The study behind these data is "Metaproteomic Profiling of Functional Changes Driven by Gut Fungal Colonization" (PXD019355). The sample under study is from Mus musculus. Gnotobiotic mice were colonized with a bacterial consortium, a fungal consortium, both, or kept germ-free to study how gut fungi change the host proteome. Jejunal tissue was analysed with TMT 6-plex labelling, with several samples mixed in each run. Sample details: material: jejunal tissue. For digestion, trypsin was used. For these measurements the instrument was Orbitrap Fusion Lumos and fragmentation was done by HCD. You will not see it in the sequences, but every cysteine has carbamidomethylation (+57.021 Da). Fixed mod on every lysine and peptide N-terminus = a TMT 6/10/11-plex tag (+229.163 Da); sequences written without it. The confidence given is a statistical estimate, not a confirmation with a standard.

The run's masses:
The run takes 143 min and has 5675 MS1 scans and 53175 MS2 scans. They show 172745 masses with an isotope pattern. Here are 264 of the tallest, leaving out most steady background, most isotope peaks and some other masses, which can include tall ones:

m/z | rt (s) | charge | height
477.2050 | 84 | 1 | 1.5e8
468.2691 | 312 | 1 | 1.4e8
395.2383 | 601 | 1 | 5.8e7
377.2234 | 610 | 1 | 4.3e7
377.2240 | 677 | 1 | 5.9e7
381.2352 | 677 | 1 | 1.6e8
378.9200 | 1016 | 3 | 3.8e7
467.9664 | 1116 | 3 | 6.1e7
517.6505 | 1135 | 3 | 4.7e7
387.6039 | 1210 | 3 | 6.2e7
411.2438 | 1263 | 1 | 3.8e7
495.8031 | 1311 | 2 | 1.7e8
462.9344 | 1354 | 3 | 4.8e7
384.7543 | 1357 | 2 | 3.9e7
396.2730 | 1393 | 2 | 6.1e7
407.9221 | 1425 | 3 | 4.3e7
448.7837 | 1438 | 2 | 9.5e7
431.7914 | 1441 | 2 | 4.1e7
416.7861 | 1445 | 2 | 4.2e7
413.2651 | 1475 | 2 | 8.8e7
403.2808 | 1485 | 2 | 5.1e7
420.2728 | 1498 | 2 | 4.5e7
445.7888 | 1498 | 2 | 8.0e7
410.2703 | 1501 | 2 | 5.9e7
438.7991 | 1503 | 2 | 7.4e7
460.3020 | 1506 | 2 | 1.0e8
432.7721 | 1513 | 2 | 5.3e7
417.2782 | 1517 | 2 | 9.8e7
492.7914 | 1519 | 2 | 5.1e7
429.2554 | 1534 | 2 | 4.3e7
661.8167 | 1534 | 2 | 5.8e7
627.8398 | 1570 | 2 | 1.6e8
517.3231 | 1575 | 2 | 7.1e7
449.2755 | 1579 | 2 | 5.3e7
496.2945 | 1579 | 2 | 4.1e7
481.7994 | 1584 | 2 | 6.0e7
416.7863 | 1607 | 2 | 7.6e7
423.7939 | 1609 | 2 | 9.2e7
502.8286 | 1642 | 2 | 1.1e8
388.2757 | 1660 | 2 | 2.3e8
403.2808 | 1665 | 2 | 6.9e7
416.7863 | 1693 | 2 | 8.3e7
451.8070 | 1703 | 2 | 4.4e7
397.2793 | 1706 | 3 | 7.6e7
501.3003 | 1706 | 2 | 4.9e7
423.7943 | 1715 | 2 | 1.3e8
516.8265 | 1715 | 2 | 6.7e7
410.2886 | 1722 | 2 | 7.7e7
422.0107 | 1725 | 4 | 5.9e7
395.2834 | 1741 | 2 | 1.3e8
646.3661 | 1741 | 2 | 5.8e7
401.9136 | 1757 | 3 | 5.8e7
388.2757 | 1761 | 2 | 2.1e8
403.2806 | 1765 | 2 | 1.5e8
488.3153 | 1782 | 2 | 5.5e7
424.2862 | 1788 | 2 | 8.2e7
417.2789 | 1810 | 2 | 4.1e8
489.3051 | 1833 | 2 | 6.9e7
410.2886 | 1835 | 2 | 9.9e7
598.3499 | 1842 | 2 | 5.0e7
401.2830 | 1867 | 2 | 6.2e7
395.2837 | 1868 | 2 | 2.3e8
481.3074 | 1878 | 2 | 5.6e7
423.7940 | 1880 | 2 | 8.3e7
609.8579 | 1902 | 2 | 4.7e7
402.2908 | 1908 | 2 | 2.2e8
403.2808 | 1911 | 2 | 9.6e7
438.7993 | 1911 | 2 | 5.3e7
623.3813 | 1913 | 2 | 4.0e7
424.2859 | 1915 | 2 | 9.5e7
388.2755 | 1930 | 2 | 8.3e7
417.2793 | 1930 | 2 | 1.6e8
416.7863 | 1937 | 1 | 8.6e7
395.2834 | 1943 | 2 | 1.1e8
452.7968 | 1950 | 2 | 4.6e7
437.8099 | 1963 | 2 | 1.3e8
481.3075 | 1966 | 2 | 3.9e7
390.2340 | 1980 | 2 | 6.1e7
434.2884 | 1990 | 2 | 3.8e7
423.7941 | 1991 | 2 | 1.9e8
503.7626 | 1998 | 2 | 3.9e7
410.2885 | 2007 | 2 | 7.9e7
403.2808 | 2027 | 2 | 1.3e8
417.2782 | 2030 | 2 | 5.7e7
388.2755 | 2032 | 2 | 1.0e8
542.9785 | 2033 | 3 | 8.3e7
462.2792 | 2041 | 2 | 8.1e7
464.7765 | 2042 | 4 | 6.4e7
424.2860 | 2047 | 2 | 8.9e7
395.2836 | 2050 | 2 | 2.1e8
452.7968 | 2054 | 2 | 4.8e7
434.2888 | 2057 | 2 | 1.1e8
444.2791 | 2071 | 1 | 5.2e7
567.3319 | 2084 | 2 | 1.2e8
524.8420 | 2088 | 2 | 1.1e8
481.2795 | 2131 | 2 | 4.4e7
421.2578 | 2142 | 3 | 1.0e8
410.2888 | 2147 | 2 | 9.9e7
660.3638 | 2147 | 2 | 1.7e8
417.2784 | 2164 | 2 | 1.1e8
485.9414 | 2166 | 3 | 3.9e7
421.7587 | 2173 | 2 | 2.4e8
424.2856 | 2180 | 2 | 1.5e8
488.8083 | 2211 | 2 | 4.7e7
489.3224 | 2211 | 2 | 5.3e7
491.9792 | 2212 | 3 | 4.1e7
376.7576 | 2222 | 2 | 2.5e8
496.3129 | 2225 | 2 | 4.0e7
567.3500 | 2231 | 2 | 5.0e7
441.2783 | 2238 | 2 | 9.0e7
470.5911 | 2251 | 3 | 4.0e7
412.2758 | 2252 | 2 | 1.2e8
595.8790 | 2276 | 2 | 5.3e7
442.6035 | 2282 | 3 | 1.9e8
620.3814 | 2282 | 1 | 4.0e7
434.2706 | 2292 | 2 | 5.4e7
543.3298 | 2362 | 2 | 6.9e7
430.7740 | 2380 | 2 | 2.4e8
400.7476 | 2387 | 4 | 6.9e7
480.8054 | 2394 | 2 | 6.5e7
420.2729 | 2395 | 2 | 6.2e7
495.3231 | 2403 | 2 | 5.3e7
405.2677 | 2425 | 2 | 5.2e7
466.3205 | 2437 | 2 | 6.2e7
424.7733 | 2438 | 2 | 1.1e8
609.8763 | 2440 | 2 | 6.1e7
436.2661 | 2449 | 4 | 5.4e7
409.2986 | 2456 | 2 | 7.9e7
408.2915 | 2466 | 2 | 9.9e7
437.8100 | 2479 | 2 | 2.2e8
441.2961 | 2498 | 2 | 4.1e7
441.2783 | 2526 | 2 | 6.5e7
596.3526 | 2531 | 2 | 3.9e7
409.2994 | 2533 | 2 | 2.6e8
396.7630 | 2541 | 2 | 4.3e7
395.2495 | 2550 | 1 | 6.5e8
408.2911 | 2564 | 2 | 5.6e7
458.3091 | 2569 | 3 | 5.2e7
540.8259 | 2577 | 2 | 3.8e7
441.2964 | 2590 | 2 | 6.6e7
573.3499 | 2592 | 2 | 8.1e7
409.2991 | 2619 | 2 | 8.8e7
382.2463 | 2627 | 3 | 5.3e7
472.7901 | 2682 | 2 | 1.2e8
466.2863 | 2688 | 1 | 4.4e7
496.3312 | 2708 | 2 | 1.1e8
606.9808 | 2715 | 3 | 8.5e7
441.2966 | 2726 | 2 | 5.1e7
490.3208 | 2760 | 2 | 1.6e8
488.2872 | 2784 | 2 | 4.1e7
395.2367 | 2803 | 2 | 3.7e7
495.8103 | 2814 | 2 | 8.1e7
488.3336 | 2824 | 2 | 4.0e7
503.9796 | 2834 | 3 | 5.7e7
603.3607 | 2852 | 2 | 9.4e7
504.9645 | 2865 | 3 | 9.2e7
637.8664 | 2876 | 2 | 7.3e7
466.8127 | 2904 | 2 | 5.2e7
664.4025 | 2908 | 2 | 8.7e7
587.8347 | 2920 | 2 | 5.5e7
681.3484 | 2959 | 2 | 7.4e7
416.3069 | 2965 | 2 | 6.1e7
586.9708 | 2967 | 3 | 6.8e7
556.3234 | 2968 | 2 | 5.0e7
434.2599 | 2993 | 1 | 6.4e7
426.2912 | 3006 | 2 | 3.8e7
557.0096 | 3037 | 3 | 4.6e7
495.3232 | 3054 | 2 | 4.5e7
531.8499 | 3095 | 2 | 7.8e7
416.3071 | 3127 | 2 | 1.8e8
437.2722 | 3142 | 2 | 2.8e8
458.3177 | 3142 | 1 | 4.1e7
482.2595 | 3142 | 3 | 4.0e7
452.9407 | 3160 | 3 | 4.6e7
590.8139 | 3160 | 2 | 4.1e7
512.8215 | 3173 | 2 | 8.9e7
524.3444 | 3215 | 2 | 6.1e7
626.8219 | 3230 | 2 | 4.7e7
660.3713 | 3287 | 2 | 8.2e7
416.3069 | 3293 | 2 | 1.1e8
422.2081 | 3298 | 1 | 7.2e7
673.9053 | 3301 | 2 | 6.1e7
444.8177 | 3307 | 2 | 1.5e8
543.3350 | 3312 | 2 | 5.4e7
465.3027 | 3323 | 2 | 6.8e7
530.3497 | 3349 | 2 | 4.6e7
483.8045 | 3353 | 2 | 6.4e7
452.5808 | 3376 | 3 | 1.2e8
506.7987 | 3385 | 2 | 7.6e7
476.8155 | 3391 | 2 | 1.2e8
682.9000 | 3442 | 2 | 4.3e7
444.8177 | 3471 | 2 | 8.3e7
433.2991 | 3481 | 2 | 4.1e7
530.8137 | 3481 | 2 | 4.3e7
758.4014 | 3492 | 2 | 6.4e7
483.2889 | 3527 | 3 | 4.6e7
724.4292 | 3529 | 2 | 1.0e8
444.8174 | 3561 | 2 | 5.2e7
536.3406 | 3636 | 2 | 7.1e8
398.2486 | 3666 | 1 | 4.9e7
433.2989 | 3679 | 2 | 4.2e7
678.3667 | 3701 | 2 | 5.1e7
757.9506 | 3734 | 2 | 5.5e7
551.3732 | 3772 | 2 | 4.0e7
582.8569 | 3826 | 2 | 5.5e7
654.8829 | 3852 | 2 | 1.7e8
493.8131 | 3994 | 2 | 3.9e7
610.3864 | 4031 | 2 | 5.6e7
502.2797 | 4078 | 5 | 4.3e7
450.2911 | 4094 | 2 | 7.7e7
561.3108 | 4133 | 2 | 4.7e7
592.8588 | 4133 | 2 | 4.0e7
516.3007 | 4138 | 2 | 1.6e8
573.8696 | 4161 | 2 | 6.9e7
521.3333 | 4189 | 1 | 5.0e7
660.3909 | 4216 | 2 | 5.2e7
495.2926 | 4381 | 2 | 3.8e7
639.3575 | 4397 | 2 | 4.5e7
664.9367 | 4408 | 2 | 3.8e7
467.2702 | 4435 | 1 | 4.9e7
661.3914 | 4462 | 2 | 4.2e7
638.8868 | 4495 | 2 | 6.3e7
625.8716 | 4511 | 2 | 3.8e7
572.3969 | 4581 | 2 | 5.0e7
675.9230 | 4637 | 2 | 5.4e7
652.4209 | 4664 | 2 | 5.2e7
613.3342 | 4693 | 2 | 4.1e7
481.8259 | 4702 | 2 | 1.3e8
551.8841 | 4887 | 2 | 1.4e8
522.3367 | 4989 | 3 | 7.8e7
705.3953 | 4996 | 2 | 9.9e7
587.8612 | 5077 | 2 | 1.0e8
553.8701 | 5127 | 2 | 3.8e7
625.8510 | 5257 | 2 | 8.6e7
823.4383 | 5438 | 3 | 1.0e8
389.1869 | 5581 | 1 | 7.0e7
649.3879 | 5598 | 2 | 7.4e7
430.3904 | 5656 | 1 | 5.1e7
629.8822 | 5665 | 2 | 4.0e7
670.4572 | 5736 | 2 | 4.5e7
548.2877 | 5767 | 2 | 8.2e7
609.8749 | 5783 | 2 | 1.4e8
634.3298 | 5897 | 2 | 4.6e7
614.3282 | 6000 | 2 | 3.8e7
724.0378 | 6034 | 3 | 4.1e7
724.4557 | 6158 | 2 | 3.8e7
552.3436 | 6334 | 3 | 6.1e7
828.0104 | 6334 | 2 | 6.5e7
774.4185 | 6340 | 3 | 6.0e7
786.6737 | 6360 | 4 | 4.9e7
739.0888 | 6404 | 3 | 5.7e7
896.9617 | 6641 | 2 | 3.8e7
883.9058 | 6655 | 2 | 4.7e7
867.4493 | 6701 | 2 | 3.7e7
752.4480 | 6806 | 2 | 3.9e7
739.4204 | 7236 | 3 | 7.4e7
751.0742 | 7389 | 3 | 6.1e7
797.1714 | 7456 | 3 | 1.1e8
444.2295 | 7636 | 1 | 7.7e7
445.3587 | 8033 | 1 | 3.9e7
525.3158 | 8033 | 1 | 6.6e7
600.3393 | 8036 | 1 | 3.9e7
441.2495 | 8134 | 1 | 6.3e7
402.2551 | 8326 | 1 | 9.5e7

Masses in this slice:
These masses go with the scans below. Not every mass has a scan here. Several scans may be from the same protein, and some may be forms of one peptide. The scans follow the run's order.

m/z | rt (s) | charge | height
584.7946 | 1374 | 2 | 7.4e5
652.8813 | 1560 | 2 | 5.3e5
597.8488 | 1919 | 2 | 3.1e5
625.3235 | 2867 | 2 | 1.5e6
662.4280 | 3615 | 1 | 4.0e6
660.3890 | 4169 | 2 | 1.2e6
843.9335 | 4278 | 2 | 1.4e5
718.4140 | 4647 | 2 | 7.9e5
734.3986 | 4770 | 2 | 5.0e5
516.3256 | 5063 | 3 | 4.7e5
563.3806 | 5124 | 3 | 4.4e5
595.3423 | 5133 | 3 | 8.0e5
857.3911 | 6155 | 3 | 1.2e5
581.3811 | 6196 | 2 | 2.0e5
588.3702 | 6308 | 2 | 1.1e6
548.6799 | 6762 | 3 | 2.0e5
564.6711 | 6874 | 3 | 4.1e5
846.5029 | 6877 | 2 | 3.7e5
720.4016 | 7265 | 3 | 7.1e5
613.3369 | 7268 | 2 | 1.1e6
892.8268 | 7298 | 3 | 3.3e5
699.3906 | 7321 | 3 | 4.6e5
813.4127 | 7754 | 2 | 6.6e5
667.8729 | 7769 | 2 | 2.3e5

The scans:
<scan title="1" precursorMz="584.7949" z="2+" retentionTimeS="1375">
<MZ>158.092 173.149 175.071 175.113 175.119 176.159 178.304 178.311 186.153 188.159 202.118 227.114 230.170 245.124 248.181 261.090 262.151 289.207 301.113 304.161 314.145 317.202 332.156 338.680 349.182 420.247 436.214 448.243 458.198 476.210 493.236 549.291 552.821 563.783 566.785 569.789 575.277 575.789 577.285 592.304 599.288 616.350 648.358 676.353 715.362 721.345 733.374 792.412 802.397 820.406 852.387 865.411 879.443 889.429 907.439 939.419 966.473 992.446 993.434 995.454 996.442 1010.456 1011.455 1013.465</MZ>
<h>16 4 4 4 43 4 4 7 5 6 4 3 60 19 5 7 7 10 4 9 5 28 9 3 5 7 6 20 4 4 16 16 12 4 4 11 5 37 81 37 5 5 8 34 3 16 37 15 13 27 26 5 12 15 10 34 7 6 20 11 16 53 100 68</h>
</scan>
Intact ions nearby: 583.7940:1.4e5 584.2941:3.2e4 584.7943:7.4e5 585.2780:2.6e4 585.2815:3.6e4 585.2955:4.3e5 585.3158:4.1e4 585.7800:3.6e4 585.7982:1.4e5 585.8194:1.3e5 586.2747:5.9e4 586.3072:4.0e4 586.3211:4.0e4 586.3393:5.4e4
Match: SMEVGSSSR [99%]
Source protein: Unconventional myosin-VIIb (Myo7b, Q99MZ6)
Marked peaks: y1 at 175.12, y2 at 262.15, y3 at 349.18, y4 at 436.21, y5 at 493.24, y6 at 592.30, y7 at 721.35, y8 at 852.39, b1 at 317.20, b2 at 448.24, b3 at 577.29, b4 at 676.35, b5 at 733.37, b6 at 820.41, b7 at 907.44, y1-NH3 at 158.09, y2-NH3 at 245.12, y3-NH3 at 332.16, y5-NH3 at 476.21, y6-NH3 at 575.28, b5-H2O at 715.36, b6-H2O at 802.40, b7-H2O at 889.43, a1 at 289.21, a2 at 420.25, a3 at 549.29, a4 at 648.36, a6 at 792.41, a7 at 879.44, parent-H2O^2 at 575.79, SS internal at 175.07, ME internal at 261.09, intact tag at 230.17

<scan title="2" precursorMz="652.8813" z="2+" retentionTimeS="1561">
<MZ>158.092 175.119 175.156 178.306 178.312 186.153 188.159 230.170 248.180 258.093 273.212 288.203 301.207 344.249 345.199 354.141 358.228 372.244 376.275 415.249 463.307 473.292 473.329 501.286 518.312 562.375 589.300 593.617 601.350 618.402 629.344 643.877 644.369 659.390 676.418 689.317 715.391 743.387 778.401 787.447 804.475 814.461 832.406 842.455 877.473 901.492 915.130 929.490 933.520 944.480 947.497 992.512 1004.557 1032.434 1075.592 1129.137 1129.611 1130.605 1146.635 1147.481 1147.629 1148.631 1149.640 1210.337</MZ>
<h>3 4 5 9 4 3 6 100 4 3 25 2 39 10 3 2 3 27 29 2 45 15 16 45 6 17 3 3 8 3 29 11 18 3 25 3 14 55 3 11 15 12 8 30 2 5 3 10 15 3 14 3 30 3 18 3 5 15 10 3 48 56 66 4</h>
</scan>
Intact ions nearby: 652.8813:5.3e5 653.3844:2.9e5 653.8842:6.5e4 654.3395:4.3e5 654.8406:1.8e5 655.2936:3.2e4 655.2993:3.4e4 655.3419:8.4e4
Match: AAEQNVSK [99%]
Source protein: Unconventional myosin-VIIb (Myo7b, Q99MZ6)
Marked peaks: y1 at 376.28, y2 at 463.31, y3 at 562.38, y4 at 676.42, y5 at 804.48, y6 at 933.52, y7 at 1004.56, b1 at 301.21, b2 at 372.24, b3 at 501.29, b4 at 629.34, b5 at 743.39, b6 at 842.46, b7 at 929.49, y4-NH3 at 659.39, y5-NH3 at 787.45, a1 at 273.21, a2 at 344.25, a3 at 473.29, a4 at 601.35, a5 at 715.39, a6 at 814.46, a7 at 901.49, parent-H2O^2 at 643.88, parent-NH3^2 at 644.37, intact tag at 230.17

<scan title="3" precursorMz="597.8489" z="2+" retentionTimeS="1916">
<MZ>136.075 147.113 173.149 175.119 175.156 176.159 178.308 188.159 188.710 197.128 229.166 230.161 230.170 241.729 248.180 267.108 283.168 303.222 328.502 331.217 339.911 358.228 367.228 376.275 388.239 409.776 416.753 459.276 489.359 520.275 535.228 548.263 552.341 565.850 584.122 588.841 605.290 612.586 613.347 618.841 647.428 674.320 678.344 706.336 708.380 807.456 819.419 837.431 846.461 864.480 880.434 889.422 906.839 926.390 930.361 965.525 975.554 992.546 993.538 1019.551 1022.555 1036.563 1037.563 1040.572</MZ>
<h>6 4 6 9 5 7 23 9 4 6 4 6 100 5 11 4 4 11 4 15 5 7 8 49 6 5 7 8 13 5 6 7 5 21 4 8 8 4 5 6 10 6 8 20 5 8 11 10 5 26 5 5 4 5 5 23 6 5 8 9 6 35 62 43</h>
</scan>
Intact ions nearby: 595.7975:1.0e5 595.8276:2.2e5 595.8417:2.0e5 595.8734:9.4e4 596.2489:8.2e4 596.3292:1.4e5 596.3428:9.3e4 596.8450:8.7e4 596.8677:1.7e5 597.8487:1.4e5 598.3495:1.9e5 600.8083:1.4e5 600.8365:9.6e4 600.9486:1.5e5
Match: TGCGTIK [99%]
Source protein: Scavenger receptor cysteine-rich domain-containing protein DMBT1 (Dmbt1, Q60997)
Marked peaks: y1 at 376.28, y2 at 489.36, y4 at 647.43, y5 at 807.46, y6 at 864.48, b1 at 331.22, b2 at 388.24, b3 at 548.26, b4 at 605.29, b5 at 706.34, b6 at 819.42, y6-H2O at 846.46, a1 at 303.22, a3 at 520.28, a5 at 678.34, parent-H2O^2 at 588.84, intact tag at 230.17

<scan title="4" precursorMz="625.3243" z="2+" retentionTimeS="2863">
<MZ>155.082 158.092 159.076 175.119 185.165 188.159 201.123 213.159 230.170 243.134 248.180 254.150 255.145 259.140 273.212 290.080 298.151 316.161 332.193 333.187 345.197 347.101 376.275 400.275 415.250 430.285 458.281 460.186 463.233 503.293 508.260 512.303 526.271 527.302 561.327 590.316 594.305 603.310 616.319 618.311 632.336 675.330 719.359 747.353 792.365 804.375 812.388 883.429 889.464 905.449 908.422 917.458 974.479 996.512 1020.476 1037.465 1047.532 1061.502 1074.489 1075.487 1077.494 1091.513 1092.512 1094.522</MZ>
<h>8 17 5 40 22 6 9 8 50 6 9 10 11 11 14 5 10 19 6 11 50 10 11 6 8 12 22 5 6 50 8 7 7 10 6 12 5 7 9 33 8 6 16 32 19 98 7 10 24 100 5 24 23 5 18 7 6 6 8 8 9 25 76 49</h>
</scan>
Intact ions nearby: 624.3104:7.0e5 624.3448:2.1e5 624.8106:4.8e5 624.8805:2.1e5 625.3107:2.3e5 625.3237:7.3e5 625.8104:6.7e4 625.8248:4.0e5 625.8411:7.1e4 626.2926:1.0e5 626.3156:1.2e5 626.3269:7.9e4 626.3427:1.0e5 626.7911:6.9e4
Match: DLCEGIGTR [99%]
Source protein: Unconventional myosin-VIIb (Myo7b, Q99MZ6)
Marked peaks: y1 at 175.12, y3 at 333.19, y5 at 503.29, y6 at 632.34, y7 at 792.37, y8 at 905.45, b1 at 345.20, b2 at 458.28, b3 at 618.31, b4 at 747.35, b5 at 804.38, b6 at 917.46, b7 at 974.48, y1-NH3 at 158.09, y2-NH3 at 259.14, y3-NH3 at 316.16, a2 at 430.29, a3 at 590.32, a4 at 719.36, a6 at 889.46, parent-H2O^2 at 616.32, GT internal at 159.08, CE internal at 290.08, CEG internal at 347.10, LCEG internal at 460.19, intact tag at 230.17

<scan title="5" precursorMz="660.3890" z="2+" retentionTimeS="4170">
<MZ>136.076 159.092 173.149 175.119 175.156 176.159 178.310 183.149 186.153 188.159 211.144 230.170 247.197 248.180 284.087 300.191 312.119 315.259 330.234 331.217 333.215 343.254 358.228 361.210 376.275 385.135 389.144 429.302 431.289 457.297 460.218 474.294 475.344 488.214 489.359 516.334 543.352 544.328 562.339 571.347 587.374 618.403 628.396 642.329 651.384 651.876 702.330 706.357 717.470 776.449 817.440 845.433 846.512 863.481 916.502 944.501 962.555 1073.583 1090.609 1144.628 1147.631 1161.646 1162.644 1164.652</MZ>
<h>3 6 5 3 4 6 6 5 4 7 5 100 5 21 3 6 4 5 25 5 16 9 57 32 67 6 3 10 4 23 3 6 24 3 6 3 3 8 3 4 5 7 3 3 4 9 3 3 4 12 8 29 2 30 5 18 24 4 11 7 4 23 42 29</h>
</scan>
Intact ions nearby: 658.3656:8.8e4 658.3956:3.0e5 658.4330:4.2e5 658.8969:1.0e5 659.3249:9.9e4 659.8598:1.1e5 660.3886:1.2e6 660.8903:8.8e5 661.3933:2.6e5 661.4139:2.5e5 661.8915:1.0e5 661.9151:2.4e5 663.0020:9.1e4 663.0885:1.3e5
Match: QVSDWVK [90%]
Source protein: Unconventional myosin-VIIb (Myo7b, Q99MZ6)
Marked peaks: y1 at 376.28, y2 at 475.34, y4 at 776.45, y5 at 863.48, y6 at 962.56, b1 at 358.23, b2 at 457.30, b3 at 544.33, b5 at 845.43, b6 at 944.50, b4-NH3 at 642.33, a1 at 330.23, a2 at 429.30, a3 at 516.33, a5 at 817.44, a6 at 916.50, parent-H2O^2 at 651.38, parent-NH3^2 at 651.88, SDW internal at 389.14, VSDW internal at 488.21, immonium W at 159.09, intact tag at 230.17

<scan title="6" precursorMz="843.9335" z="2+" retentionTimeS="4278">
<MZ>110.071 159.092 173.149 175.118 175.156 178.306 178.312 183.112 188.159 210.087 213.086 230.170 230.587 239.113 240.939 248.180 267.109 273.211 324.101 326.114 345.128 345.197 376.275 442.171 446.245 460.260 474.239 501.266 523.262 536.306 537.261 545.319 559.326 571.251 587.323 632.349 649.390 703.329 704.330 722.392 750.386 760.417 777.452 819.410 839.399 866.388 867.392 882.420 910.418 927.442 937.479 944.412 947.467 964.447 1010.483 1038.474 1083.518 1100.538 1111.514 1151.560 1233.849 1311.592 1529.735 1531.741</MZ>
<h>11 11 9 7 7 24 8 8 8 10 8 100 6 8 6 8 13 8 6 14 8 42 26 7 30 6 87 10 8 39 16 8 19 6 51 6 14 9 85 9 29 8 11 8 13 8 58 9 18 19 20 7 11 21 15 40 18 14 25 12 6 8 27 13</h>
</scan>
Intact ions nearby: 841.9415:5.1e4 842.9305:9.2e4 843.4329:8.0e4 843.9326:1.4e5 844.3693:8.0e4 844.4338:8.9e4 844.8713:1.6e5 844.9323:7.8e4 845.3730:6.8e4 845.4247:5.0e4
Match: DEIYCQICK [99%]
Source protein: Unconventional myosin-VIIb (Myo7b, Q99MZ6)
Marked peaks: y1 at 376.28, y2 at 536.31, y3 at 649.39, y4 at 777.45, y5 at 937.48, y6 at 1100.54, b1 at 345.20, b2 at 474.24, b3 at 587.32, b4 at 750.39, b5 at 910.42, b6 at 1038.47, b7 at 1151.56, b8 at 1311.59, y4-NH3 at 760.42, y6-NH3 at 1083.52, a2 at 446.25, a3 at 559.33, a4 at 722.39, a5 at 882.42, a6 at 1010.48, YC internal at 324.10, intact tag at 230.17

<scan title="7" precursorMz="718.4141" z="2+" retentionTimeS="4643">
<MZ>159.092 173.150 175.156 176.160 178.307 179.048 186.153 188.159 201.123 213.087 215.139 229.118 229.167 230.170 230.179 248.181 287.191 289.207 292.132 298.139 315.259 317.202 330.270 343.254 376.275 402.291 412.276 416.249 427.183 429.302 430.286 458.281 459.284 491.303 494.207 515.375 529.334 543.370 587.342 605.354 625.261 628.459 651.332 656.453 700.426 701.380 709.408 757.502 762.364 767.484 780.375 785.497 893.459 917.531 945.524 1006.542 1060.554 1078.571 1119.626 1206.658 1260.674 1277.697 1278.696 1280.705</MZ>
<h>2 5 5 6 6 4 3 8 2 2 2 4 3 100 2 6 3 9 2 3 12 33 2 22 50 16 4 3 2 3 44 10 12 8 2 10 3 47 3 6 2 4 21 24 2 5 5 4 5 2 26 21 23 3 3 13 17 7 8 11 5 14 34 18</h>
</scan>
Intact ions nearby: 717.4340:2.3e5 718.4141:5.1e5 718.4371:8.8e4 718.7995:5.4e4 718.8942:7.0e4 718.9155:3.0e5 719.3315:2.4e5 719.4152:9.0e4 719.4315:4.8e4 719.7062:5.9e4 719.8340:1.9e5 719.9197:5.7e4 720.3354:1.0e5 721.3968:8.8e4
Match: SLLLECDK [99%]
Source protein: Unconventional myosin-VIIb (Myo7b, Q99MZ6)
Marked peaks: y1 at 376.28, y2 at 491.30, y3 at 651.33, y4 at 780.38, y5 at 893.46, y6 at 1006.54, y7 at 1119.63, b1 at 317.20, b2 at 430.29, b3 at 543.37, b4 at 656.45, b5 at 785.50, b6 at 945.52, b7 at 1060.55, y4-H2O at 762.36, b2-H2O at 412.28, b5-H2O at 767.48, a1 at 289.21, a2 at 402.29, a3 at 515.38, a4 at 628.46, a5 at 757.50, a6 at 917.53, parent-H2O^2 at 709.41, intact tag at 230.17

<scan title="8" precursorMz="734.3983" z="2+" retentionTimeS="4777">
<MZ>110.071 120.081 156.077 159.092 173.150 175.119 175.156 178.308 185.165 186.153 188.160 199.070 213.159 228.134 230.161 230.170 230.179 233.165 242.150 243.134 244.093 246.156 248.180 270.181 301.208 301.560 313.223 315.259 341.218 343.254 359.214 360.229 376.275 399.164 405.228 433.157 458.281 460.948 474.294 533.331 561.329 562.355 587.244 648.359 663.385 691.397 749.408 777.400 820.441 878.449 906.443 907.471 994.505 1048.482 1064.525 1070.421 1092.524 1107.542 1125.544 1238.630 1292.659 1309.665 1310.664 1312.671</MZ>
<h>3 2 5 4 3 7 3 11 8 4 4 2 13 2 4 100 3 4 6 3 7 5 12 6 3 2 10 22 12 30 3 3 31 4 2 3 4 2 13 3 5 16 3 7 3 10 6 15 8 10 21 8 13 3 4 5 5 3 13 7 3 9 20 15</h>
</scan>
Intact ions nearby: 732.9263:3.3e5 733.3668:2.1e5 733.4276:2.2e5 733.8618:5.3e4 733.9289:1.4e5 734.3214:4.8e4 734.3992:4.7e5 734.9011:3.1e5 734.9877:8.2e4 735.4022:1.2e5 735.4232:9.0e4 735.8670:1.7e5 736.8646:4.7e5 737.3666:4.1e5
Match: LMSSEEWK [99%]
Source protein: Unconventional myosin-VIIb (Myo7b, Q99MZ6)
Marked peaks: y1 at 376.28, y2 at 562.36, y3 at 691.40, y4 at 820.44, y5 at 907.47, y6 at 994.51, y7 at 1125.54, b1 at 343.25, b2 at 474.29, b3 at 561.33, b4 at 648.36, b5 at 777.40, b6 at 906.44, b7 at 1092.52, y7-H2O at 1107.54, a1 at 315.26, a3 at 533.33, a5 at 749.41, a6 at 878.45, a7 at 1064.53, SSEE internal at 433.16, immonium W at 159.09, intact tag at 230.17

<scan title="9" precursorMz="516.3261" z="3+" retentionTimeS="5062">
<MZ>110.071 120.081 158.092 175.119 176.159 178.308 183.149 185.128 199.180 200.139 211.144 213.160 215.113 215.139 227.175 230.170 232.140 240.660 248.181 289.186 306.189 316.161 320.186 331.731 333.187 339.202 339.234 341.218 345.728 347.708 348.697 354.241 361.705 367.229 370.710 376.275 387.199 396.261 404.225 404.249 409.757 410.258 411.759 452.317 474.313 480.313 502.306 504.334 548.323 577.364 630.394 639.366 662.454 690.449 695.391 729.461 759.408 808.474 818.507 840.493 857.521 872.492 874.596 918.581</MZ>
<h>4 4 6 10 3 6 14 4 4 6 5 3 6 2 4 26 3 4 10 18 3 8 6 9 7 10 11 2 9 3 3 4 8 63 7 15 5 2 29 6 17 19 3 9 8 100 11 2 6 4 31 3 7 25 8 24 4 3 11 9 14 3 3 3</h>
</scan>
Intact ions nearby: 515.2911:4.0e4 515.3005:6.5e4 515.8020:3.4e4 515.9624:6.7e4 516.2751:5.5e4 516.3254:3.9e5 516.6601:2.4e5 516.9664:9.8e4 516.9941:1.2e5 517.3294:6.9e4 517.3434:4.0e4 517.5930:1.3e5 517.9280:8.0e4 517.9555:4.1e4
Match: HIPIQVILATGR [99%]
Source protein: Unconventional myosin-VIIb (Myo7b, Q99MZ6)
Marked peaks: y1 at 175.12, y2 at 232.14, y3 at 333.19, y4 at 404.23, y6 at 630.39, y7 at 729.46, y8 at 857.52, b1 at 367.23, b2 at 480.31, b2^2 at 240.66, b3 at 577.36, b3^2 at 289.19, b4 at 690.45, b4^2 at 345.73, b5 at 818.51, b5^2 at 409.76, y1-NH3 at 158.09, y2-NH3 at 215.11, y3-NH3 at 316.16, y4-NH3 at 387.20, y8-NH3 at 840.49, a1 at 339.23, a2 at 452.32, a4 at 662.45, IP-CO internal at 183.15, LA internal at 185.13, IL-CO internal at 199.18, IP internal at 211.14, VI internal at 213.16, IL internal at 227.18, PIQ internal at 339.20, IQV internal at 341.22, immonium H at 110.07, intact tag at 230.17

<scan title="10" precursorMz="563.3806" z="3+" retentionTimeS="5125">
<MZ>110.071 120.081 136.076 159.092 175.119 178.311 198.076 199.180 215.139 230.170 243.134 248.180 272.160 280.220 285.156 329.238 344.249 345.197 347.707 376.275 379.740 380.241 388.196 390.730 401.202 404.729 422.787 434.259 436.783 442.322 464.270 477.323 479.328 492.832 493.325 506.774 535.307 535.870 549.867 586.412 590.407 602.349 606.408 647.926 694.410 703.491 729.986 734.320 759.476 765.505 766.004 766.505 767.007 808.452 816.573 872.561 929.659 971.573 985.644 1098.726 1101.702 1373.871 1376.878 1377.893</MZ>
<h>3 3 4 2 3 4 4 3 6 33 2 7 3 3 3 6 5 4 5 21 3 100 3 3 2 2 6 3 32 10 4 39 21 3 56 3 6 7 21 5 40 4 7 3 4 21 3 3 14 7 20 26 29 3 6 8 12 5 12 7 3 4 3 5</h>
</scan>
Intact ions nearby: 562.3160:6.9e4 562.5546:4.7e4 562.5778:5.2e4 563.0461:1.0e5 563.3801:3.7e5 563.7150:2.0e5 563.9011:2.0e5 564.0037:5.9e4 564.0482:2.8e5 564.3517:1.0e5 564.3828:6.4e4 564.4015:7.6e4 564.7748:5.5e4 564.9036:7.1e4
Match: KGDLLILTK [99%]
Source protein: Unconventional myosin-VIIb (Myo7b, Q99MZ6)
Marked peaks: y1 at 376.28, y2 at 477.32, y3 at 590.41, y4 at 703.49, y5 at 816.57, y6 at 929.66, y8 at 1101.70, b3 at 759.48, b3^2 at 380.24, b4 at 872.56, b4^2 at 436.78, b5 at 985.64, b5^2 at 493.33, b6 at 1098.73, b6^2 at 549.87, b7^2 at 606.41, b8-H2O^2 at 647.93, LT internal at 215.14, intact tag at 230.17

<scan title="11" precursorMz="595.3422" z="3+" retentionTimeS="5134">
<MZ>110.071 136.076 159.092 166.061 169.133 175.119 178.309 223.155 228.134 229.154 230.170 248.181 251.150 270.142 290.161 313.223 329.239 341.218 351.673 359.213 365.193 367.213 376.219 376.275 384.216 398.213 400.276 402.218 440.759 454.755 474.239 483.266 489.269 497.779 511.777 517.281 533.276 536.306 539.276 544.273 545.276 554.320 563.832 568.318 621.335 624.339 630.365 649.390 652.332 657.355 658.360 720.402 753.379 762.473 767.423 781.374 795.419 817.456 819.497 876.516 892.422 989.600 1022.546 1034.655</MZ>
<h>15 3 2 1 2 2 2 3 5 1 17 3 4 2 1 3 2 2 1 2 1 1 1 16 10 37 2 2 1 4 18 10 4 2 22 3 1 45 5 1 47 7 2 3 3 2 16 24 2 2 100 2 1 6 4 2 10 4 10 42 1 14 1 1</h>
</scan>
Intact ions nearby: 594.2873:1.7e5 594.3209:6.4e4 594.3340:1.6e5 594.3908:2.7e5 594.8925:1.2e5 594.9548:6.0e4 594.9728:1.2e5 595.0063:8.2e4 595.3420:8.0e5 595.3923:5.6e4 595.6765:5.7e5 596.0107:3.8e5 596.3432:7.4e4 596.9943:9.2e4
Match: EDAIHLGGLICK [99%]
Source protein: Unconventional myosin-VIIb (Myo7b, Q99MZ6)
Marked peaks: y1 at 376.28, y2 at 536.31, y3 at 649.39, y4 at 762.47, y5 at 819.50, y6 at 876.52, y7 at 989.60, y8^2 at 563.83, b1 at 359.21, b2 at 474.24, b3 at 545.28, b4 at 658.36, b5 at 795.42, b5^2 at 398.21, b6^2 at 454.76, b7^2 at 483.27, b8 at 1022.55, b8^2 at 511.78, b9^2 at 568.32, a3 at 517.28, a4 at 630.37, a5 at 767.42, IH-CO internal at 223.16, LGG internal at 228.13, IH internal at 251.15, LGGL internal at 341.22, HLGG internal at 365.19, immonium H at 110.07, intact tag at 230.17

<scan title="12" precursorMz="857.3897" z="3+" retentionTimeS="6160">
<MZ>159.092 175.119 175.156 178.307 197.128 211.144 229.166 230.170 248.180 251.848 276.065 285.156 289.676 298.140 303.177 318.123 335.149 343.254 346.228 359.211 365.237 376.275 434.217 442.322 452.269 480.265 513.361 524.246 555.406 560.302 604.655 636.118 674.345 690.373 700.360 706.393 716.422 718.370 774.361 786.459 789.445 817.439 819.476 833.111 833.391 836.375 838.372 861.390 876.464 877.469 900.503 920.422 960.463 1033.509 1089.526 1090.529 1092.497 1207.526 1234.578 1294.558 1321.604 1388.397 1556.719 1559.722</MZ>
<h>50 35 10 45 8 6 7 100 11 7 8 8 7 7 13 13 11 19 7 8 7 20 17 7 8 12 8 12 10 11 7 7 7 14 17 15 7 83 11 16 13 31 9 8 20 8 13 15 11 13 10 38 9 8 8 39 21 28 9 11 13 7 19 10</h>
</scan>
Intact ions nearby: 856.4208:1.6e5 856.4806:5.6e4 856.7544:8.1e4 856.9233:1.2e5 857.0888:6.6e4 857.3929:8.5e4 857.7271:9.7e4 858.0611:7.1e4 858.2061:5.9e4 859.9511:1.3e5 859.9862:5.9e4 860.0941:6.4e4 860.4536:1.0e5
Match: GSWGTVCDDSWGISDANVVCR [98%]
Source protein: Scavenger receptor cysteine-rich domain-containing protein DMBT1 (Dmbt1, Q60997)
Marked peaks: y1 at 175.12, y2 at 335.15, y3 at 434.22, y7 at 833.39, y8 at 920.42, y9 at 1033.51, y10 at 1090.53, b3 at 560.30, b5 at 718.37, b6 at 817.44, b8 at 1092.50, b9 at 1207.53, b10 at 1294.56, y2-NH3 at 318.12, b5-H2O at 700.36, a2 at 346.23, a5 at 690.37, a6 at 789.45, CD internal at 276.07, ANV internal at 285.16, immonium W at 159.09, intact tag at 230.17

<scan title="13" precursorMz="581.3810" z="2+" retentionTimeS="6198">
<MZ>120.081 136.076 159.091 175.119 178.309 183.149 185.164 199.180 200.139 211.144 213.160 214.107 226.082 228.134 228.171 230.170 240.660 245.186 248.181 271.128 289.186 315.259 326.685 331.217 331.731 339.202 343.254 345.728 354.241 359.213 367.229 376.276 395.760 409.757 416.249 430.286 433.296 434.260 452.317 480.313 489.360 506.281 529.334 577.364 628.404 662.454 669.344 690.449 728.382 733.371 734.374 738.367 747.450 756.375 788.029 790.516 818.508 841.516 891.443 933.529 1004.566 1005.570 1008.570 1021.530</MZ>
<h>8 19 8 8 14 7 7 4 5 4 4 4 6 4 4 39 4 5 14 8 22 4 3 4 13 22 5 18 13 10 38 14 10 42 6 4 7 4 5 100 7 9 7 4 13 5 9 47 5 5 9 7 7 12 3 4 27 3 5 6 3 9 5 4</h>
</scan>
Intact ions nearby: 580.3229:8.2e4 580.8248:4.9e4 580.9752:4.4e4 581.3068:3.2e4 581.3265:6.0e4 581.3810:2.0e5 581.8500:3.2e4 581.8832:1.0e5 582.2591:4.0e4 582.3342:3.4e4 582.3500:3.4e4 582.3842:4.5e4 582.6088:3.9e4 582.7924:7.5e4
Relative to scan 9, the neutral mass is about 385.21 Da lighter. The peaks in common include that scan's b1, b2, b3, b4, b4^2, b5 and b5^2. Shifted by that mass: scan 9's y6 to 245.19 (y2 here).
Match: HIPIQVIL [95%]
Source protein: Unconventional myosin-VIIb (Myo7b, Q99MZ6)
Marked peaks: y2 at 245.19, b1 at 367.23, b2 at 480.31, b3 at 577.36, b4 at 690.45, b4^2 at 345.73, b5 at 818.51, b5^2 at 409.76, a2 at 452.32, a4 at 662.45, a5 at 790.52, PIQ internal at 339.20, intact tag at 230.17

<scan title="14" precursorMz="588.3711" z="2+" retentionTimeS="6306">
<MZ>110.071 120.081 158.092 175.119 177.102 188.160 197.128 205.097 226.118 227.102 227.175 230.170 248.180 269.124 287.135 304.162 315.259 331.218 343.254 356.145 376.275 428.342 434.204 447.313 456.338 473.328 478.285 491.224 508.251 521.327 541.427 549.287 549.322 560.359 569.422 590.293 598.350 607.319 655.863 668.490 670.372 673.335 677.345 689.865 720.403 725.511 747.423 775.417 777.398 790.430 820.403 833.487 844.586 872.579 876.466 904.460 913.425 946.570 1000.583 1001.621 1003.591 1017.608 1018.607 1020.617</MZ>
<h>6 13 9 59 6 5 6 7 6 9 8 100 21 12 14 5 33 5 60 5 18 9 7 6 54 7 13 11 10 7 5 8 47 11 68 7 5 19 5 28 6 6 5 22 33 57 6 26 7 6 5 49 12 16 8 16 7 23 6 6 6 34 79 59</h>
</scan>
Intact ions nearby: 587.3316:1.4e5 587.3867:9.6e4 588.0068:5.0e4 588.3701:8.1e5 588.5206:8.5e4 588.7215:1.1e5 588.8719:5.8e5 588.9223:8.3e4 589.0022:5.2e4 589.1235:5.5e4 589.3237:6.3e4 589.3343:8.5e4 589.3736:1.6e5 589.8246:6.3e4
Match: LILVGFER [99%]
Source protein: Unconventional myosin-VIIb (Myo7b, Q99MZ6)
Marked peaks: y1 at 175.12, y2 at 304.16, y4 at 508.25, y5 at 607.32, y6 at 720.40, y7 at 833.49, b1 at 343.25, b2 at 456.34, b3 at 569.42, b4 at 668.49, b5 at 725.51, b6 at 872.58, b7 at 1001.62, y1-NH3 at 158.09, y2-NH3 at 287.14, y3-NH3 at 434.20, y4-NH3 at 491.22, y5-NH3 at 590.29, a1 at 315.26, a2 at 428.34, a3 at 541.43, a6 at 844.59, GF-CO internal at 177.10, GF internal at 205.10, IL internal at 227.18, immonium F at 120.08, intact tag at 230.17

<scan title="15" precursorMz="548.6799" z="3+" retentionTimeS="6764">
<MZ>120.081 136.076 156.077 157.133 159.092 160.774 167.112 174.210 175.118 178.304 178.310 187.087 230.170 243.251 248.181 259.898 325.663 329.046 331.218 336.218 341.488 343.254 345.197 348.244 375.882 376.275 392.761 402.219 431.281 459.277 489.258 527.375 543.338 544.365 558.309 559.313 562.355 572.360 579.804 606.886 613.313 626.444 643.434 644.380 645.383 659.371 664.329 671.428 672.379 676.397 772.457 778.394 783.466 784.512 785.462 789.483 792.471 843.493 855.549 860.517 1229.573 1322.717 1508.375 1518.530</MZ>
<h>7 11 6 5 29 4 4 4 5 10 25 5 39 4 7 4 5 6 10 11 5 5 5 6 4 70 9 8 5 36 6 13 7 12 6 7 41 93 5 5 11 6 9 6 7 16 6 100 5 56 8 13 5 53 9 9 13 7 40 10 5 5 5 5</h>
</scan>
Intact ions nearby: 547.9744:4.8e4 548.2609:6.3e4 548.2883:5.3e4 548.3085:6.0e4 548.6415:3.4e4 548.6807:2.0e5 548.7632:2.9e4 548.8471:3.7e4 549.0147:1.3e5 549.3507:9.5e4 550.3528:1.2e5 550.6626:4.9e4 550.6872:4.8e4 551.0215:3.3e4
Match: TQLVLAINWK [99%]
Source protein: Unconventional myosin-VIIb (Myo7b, Q99MZ6)
Marked peaks: y1 at 376.28, y2 at 562.36, y3 at 676.40, y4 at 789.48, y5 at 860.52, b1 at 331.22, b2 at 459.28, b3 at 572.36, b4 at 671.43, b5 at 784.51, b6 at 855.55, y3-NH3 at 659.37, y4-NH3 at 772.46, y5-NH3 at 843.49, a2 at 431.28, a3 at 544.37, a4 at 643.43, immonium W at 159.09, intact tag at 230.17

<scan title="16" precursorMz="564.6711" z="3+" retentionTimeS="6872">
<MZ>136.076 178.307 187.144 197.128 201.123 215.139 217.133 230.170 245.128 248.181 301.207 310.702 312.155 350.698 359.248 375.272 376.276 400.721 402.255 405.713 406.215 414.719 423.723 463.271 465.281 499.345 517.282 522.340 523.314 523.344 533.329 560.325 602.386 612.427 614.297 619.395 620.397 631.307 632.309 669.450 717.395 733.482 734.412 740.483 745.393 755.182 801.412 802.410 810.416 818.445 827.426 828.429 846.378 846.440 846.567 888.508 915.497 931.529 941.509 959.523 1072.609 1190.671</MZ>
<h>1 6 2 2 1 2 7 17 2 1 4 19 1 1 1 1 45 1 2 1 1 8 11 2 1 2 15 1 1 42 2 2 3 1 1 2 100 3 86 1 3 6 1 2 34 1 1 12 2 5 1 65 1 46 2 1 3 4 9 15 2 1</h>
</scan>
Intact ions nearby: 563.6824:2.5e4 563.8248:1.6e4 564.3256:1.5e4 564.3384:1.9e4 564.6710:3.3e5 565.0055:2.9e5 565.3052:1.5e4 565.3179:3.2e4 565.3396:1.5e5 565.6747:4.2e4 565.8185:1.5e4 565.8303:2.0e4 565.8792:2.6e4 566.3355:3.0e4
Match: ATDDITLLPFK [99%]
Source protein: Unconventional myosin-VIIb (Myo7b, Q99MZ6)
Marked peaks: y1 at 376.28, y2 at 523.34, y3 at 620.40, y3^2 at 310.70, y4 at 733.48, y5 at 846.57, b1 at 301.21, b2 at 402.26, b3 at 517.28, b4 at 632.31, b5 at 745.39, b6 at 846.44, b7 at 959.52, b8 at 1072.61, y1-NH3 at 359.25, y3-H2O at 602.39, y7-NH3^2 at 522.34, b4-H2O at 614.30, b6-H2O at 828.43, b7-H2O at 941.51, a5 at 717.40, a6 at 818.45, a7 at 931.53, IT-CO internal at 187.14, IT-H2O internal at 197.13, IT internal at 215.14, PF-CO internal at 217.13, PF internal at 245.13, intact tag at 230.17

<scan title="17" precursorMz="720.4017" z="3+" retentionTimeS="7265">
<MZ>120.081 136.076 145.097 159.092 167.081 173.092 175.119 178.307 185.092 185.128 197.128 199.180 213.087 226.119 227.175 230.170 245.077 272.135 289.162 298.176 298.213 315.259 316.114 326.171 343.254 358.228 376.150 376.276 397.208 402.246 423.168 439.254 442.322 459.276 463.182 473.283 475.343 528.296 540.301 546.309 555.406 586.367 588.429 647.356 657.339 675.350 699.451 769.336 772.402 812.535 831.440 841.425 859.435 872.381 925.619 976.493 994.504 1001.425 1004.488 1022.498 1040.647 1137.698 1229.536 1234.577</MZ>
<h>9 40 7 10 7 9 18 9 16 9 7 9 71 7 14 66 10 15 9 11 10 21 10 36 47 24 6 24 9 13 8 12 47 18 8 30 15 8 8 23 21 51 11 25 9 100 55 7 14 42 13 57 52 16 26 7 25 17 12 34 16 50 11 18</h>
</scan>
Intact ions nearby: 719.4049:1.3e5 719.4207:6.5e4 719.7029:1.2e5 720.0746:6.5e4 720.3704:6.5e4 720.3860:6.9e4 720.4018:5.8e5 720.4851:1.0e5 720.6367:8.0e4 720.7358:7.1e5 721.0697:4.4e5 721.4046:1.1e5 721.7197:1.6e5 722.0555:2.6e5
Match: QTSEPSYPDILLIAINR [99%]
Source protein: Unconventional myosin-VIIb (Myo7b, Q99MZ6)
Marked peaks: y1 at 175.12, y2 at 289.16, y3 at 402.25, y4 at 473.28, y5 at 586.37, y6 at 699.45, y7 at 812.54, y8 at 925.62, y9 at 1040.65, y10 at 1137.70, b1 at 358.23, b2 at 459.28, b3 at 546.31, b4 at 675.35, b5 at 772.40, b6 at 859.44, b7 at 1022.50, b9 at 1234.58, y2-NH3 at 272.14, b3-H2O at 528.30, b4-H2O at 657.34, b6-H2O at 841.43, b7-H2O at 1004.49, a4 at 647.36, a6 at 831.44, a7 at 994.50, PS-H2O internal at 167.08, PS internal at 185.09, IA internal at 185.13, IL-CO internal at 199.18, PD internal at 213.09, IL internal at 227.18, LIA internal at 298.21, PDI internal at 326.17, YPD internal at 376.15, PDIL internal at 439.25, SYPD internal at 463.18, immonium Y at 136.08, intact tag at 230.17

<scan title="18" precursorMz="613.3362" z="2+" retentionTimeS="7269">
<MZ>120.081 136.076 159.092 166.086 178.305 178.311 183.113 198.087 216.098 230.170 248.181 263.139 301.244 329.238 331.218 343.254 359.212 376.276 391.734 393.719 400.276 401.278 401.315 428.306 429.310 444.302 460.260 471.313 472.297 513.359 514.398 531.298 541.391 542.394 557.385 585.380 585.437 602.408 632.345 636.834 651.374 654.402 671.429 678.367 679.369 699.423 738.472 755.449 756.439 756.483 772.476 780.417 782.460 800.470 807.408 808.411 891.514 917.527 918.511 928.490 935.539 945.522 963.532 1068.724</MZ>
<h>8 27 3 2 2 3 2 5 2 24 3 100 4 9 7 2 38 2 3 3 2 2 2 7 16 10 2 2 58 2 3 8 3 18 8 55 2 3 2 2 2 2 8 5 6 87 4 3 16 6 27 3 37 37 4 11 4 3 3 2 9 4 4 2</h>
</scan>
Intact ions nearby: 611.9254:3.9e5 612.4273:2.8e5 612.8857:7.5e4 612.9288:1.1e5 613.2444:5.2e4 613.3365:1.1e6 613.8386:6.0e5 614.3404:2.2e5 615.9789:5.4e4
Match: ELLNTYPF [99%]
Source protein: Unconventional myosin-VIIb (Myo7b, Q99MZ6)
Marked peaks: y1 at 166.09, y2 at 263.14, b1 at 359.21, b2 at 472.30, b3 at 585.38, b4 at 699.42, b5 at 800.47, b6 at 963.53, b5-H2O at 782.46, b6-H2O at 945.52, a1 at 331.22, a2 at 444.30, a3 at 557.39, a4 at 671.43, a5 at 772.48, a6 at 935.54, NT-H2O internal at 198.09, NT internal at 216.10, immonium F at 120.08, immonium Y at 136.08, intact tag at 230.17

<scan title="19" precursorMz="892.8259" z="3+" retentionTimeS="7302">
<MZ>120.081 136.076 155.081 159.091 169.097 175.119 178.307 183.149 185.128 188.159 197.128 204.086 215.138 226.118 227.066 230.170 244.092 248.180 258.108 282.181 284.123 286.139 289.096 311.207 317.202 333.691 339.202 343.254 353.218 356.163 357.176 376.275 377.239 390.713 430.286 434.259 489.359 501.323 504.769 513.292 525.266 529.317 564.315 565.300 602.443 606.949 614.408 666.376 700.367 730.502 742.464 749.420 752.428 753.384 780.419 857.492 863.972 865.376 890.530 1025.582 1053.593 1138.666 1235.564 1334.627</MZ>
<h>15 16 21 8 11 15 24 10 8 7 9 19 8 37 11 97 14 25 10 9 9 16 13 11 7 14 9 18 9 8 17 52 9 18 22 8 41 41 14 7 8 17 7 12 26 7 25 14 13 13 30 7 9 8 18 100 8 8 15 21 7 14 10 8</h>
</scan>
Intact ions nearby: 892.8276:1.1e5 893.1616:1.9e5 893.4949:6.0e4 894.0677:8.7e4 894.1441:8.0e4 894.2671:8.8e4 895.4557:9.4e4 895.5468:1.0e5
Match: SLALQDPALQDELYCQILK [99%]
Source protein: Unconventional myosin-VIIb (Myo7b, Q99MZ6)
Marked peaks: y1 at 376.28, y2 at 489.36, y3 at 602.44, y4 at 730.50, y5 at 890.53, y6 at 1053.59, b1 at 317.20, b2 at 430.29, b3 at 501.32, b4 at 614.41, b5 at 742.46, b6 at 857.49, b8 at 1025.58, b9 at 1138.67, PAL internal at 282.18, DPA internal at 284.12, LQD internal at 357.18, PALQD internal at 525.27, immonium Y at 136.08, intact tag at 230.17

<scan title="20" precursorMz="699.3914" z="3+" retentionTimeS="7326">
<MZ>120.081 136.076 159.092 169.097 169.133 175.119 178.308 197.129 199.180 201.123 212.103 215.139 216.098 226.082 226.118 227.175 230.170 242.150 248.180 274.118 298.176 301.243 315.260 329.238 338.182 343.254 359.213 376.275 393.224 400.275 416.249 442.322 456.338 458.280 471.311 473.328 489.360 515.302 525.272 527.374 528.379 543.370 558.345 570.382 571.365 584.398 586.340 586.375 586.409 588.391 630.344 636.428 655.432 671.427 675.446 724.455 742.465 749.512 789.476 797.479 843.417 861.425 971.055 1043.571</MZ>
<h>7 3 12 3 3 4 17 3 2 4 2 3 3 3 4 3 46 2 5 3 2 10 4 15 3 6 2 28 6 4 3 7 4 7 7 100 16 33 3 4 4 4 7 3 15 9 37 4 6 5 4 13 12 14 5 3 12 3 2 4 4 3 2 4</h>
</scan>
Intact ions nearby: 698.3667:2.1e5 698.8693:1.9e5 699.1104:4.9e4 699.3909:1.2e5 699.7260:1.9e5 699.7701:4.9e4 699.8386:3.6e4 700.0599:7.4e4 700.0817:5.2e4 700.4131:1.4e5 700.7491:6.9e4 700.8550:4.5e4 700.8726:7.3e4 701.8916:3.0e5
Match: LQLASWDGCSLFIK [99%]
Source protein: Unconventional myosin-VIIb (Myo7b, Q99MZ6)
Marked peaks: y1 at 376.28, y2 at 489.36, y3 at 636.43, y4 at 749.51, b1 at 343.25, b2 at 471.31, b3 at 584.40, b4 at 655.43, b5 at 742.47, b7 at 1043.57, b5-H2O at 724.46, a1 at 315.26, immonium F at 120.08, immonium W at 159.09, intact tag at 230.17

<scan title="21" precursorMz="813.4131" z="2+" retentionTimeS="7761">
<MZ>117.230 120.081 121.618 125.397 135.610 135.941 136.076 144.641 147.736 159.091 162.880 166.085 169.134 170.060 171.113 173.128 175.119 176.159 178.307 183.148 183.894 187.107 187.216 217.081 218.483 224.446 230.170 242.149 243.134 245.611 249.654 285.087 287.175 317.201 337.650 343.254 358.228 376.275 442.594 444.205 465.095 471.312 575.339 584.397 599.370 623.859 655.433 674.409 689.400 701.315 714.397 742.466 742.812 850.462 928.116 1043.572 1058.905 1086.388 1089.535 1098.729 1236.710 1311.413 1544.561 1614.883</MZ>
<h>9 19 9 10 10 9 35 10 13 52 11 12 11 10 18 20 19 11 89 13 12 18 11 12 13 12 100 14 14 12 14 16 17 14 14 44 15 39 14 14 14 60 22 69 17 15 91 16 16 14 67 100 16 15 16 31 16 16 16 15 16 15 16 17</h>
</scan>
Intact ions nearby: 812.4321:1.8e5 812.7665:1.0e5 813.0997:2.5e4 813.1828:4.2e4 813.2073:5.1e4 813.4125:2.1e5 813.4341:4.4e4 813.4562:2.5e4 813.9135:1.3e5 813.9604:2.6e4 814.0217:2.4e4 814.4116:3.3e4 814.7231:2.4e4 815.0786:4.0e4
Against scan 20, the neutral mass is about 470.34 Da lighter. Recurring here: that scan's b1, b2, b3, b4, b5 and b7. Moved by the same mass: that scan's y3 to 166.09 (y1 here).
Match: LQLASWDGCSLF [99%]
Source protein: Unconventional myosin-VIIb (Myo7b, Q99MZ6)
Marked peaks: y1 at 166.09, b1 at 343.25, b2 at 471.31, b3 at 584.40, b4 at 655.43, b5 at 742.47, b7 at 1043.57, immonium F at 120.08, immonium W at 159.09, intact tag at 230.17

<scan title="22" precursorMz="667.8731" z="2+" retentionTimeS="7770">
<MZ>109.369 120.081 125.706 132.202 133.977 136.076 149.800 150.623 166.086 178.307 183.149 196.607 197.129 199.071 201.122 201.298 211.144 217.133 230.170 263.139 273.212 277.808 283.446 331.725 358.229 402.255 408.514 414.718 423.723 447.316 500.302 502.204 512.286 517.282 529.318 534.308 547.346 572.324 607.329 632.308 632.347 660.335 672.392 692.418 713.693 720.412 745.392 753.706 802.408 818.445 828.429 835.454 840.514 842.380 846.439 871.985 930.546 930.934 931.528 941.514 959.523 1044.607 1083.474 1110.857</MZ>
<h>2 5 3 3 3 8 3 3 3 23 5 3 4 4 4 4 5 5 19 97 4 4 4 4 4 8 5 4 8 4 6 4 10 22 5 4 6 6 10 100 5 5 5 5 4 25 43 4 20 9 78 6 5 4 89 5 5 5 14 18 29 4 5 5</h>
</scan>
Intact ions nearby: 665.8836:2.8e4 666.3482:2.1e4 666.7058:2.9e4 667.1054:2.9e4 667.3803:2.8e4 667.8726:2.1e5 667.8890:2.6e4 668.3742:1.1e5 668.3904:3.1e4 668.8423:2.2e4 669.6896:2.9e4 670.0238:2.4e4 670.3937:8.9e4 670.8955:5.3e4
Against scan 16, this peptide measures about 357.26 Da lighter. Shared peaks include scan 16's b2, b3, b4, b5, b6 and b7. Shifted by that mass: scan 16's y2 to 166.09 (y1 here), y3 to 263.14 (y2 here).
Match: ATDDITLLPF [99%]
Source protein: Unconventional myosin-VIIb (Myo7b, Q99MZ6)
Marked peaks: y1 at 166.09, y2 at 263.14, b2 at 402.26, b3 at 517.28, b4 at 632.31, b5 at 745.39, b6 at 846.44, b7 at 959.52, b6-H2O at 828.43, b7-H2O at 941.51, a1 at 273.21, a6 at 818.45, a7 at 931.53, LP-CO internal at 183.15, LP internal at 211.14, immonium F at 120.08, intact tag at 230.17

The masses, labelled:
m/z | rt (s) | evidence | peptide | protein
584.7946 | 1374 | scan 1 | SMEVGSSSR | Myo7b
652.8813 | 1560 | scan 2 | AAEQNVSK | Myo7b
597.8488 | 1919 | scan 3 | TGCGTIK | Dmbt1
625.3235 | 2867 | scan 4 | DLCEGIGTR | Myo7b
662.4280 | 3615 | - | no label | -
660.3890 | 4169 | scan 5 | QVSDWVK | Myo7b
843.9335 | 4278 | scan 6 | DEIYCQICK | Myo7b
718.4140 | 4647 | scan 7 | SLLLECDK | Myo7b
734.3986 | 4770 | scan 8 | LMSSEEWK | Myo7b
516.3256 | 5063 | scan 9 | HIPIQVILATGR | Myo7b
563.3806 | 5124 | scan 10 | KGDLLILTK | Myo7b
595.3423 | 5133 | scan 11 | EDAIHLGGLICK | Myo7b
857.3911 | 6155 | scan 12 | GSWGTVCDDSWGISDANVVCR | Dmbt1
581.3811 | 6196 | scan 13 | HIPIQVIL | Myo7b
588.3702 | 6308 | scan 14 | LILVGFER | Myo7b
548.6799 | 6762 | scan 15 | TQLVLAINWK | Myo7b
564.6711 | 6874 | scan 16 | ATDDITLLPFK | Myo7b
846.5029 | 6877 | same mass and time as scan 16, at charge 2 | ATDDITLLPFK | Myo7b
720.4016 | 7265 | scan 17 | QTSEPSYPDILLIAINR | Myo7b
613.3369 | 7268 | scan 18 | ELLNTYPF | Myo7b
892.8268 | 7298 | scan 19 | SLALQDPALQDELYCQILK | Myo7b
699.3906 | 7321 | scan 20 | LQLASWDGCSLFIK | Myo7b
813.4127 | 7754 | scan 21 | LQLASWDGCSLF | Myo7b
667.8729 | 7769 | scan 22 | ATDDITLLPF | Myo7b

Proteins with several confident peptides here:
- Scans 1, 2, 4, 5, 6, 7, 8, 9, 10, 11, 13, 14, 15, 16, 17, 18, 19, 20, 21 and 22: 20 peptides of Unconventional myosin-VIIb (Myo7b, Q99MZ6). These scans cover residues 808-815, 1105-1113, 1193-1204, 1422-1431, 1511-1530, 1695-1713, 1788-1795, 1809-1817, 1820-1842, 1862-1868, 1926-1937, 1965-1972, 1974-1981, 2013-2029 and 2041-2048 of its 2113 residues.
- Scans 3 and 12: 2 peptides of Scavenger receptor cysteine-rich domain-containing protein DMBT1 (Dmbt1, Q60997). These scans cover residues 1529-1549 and 1803-1809 of its 2085 residues.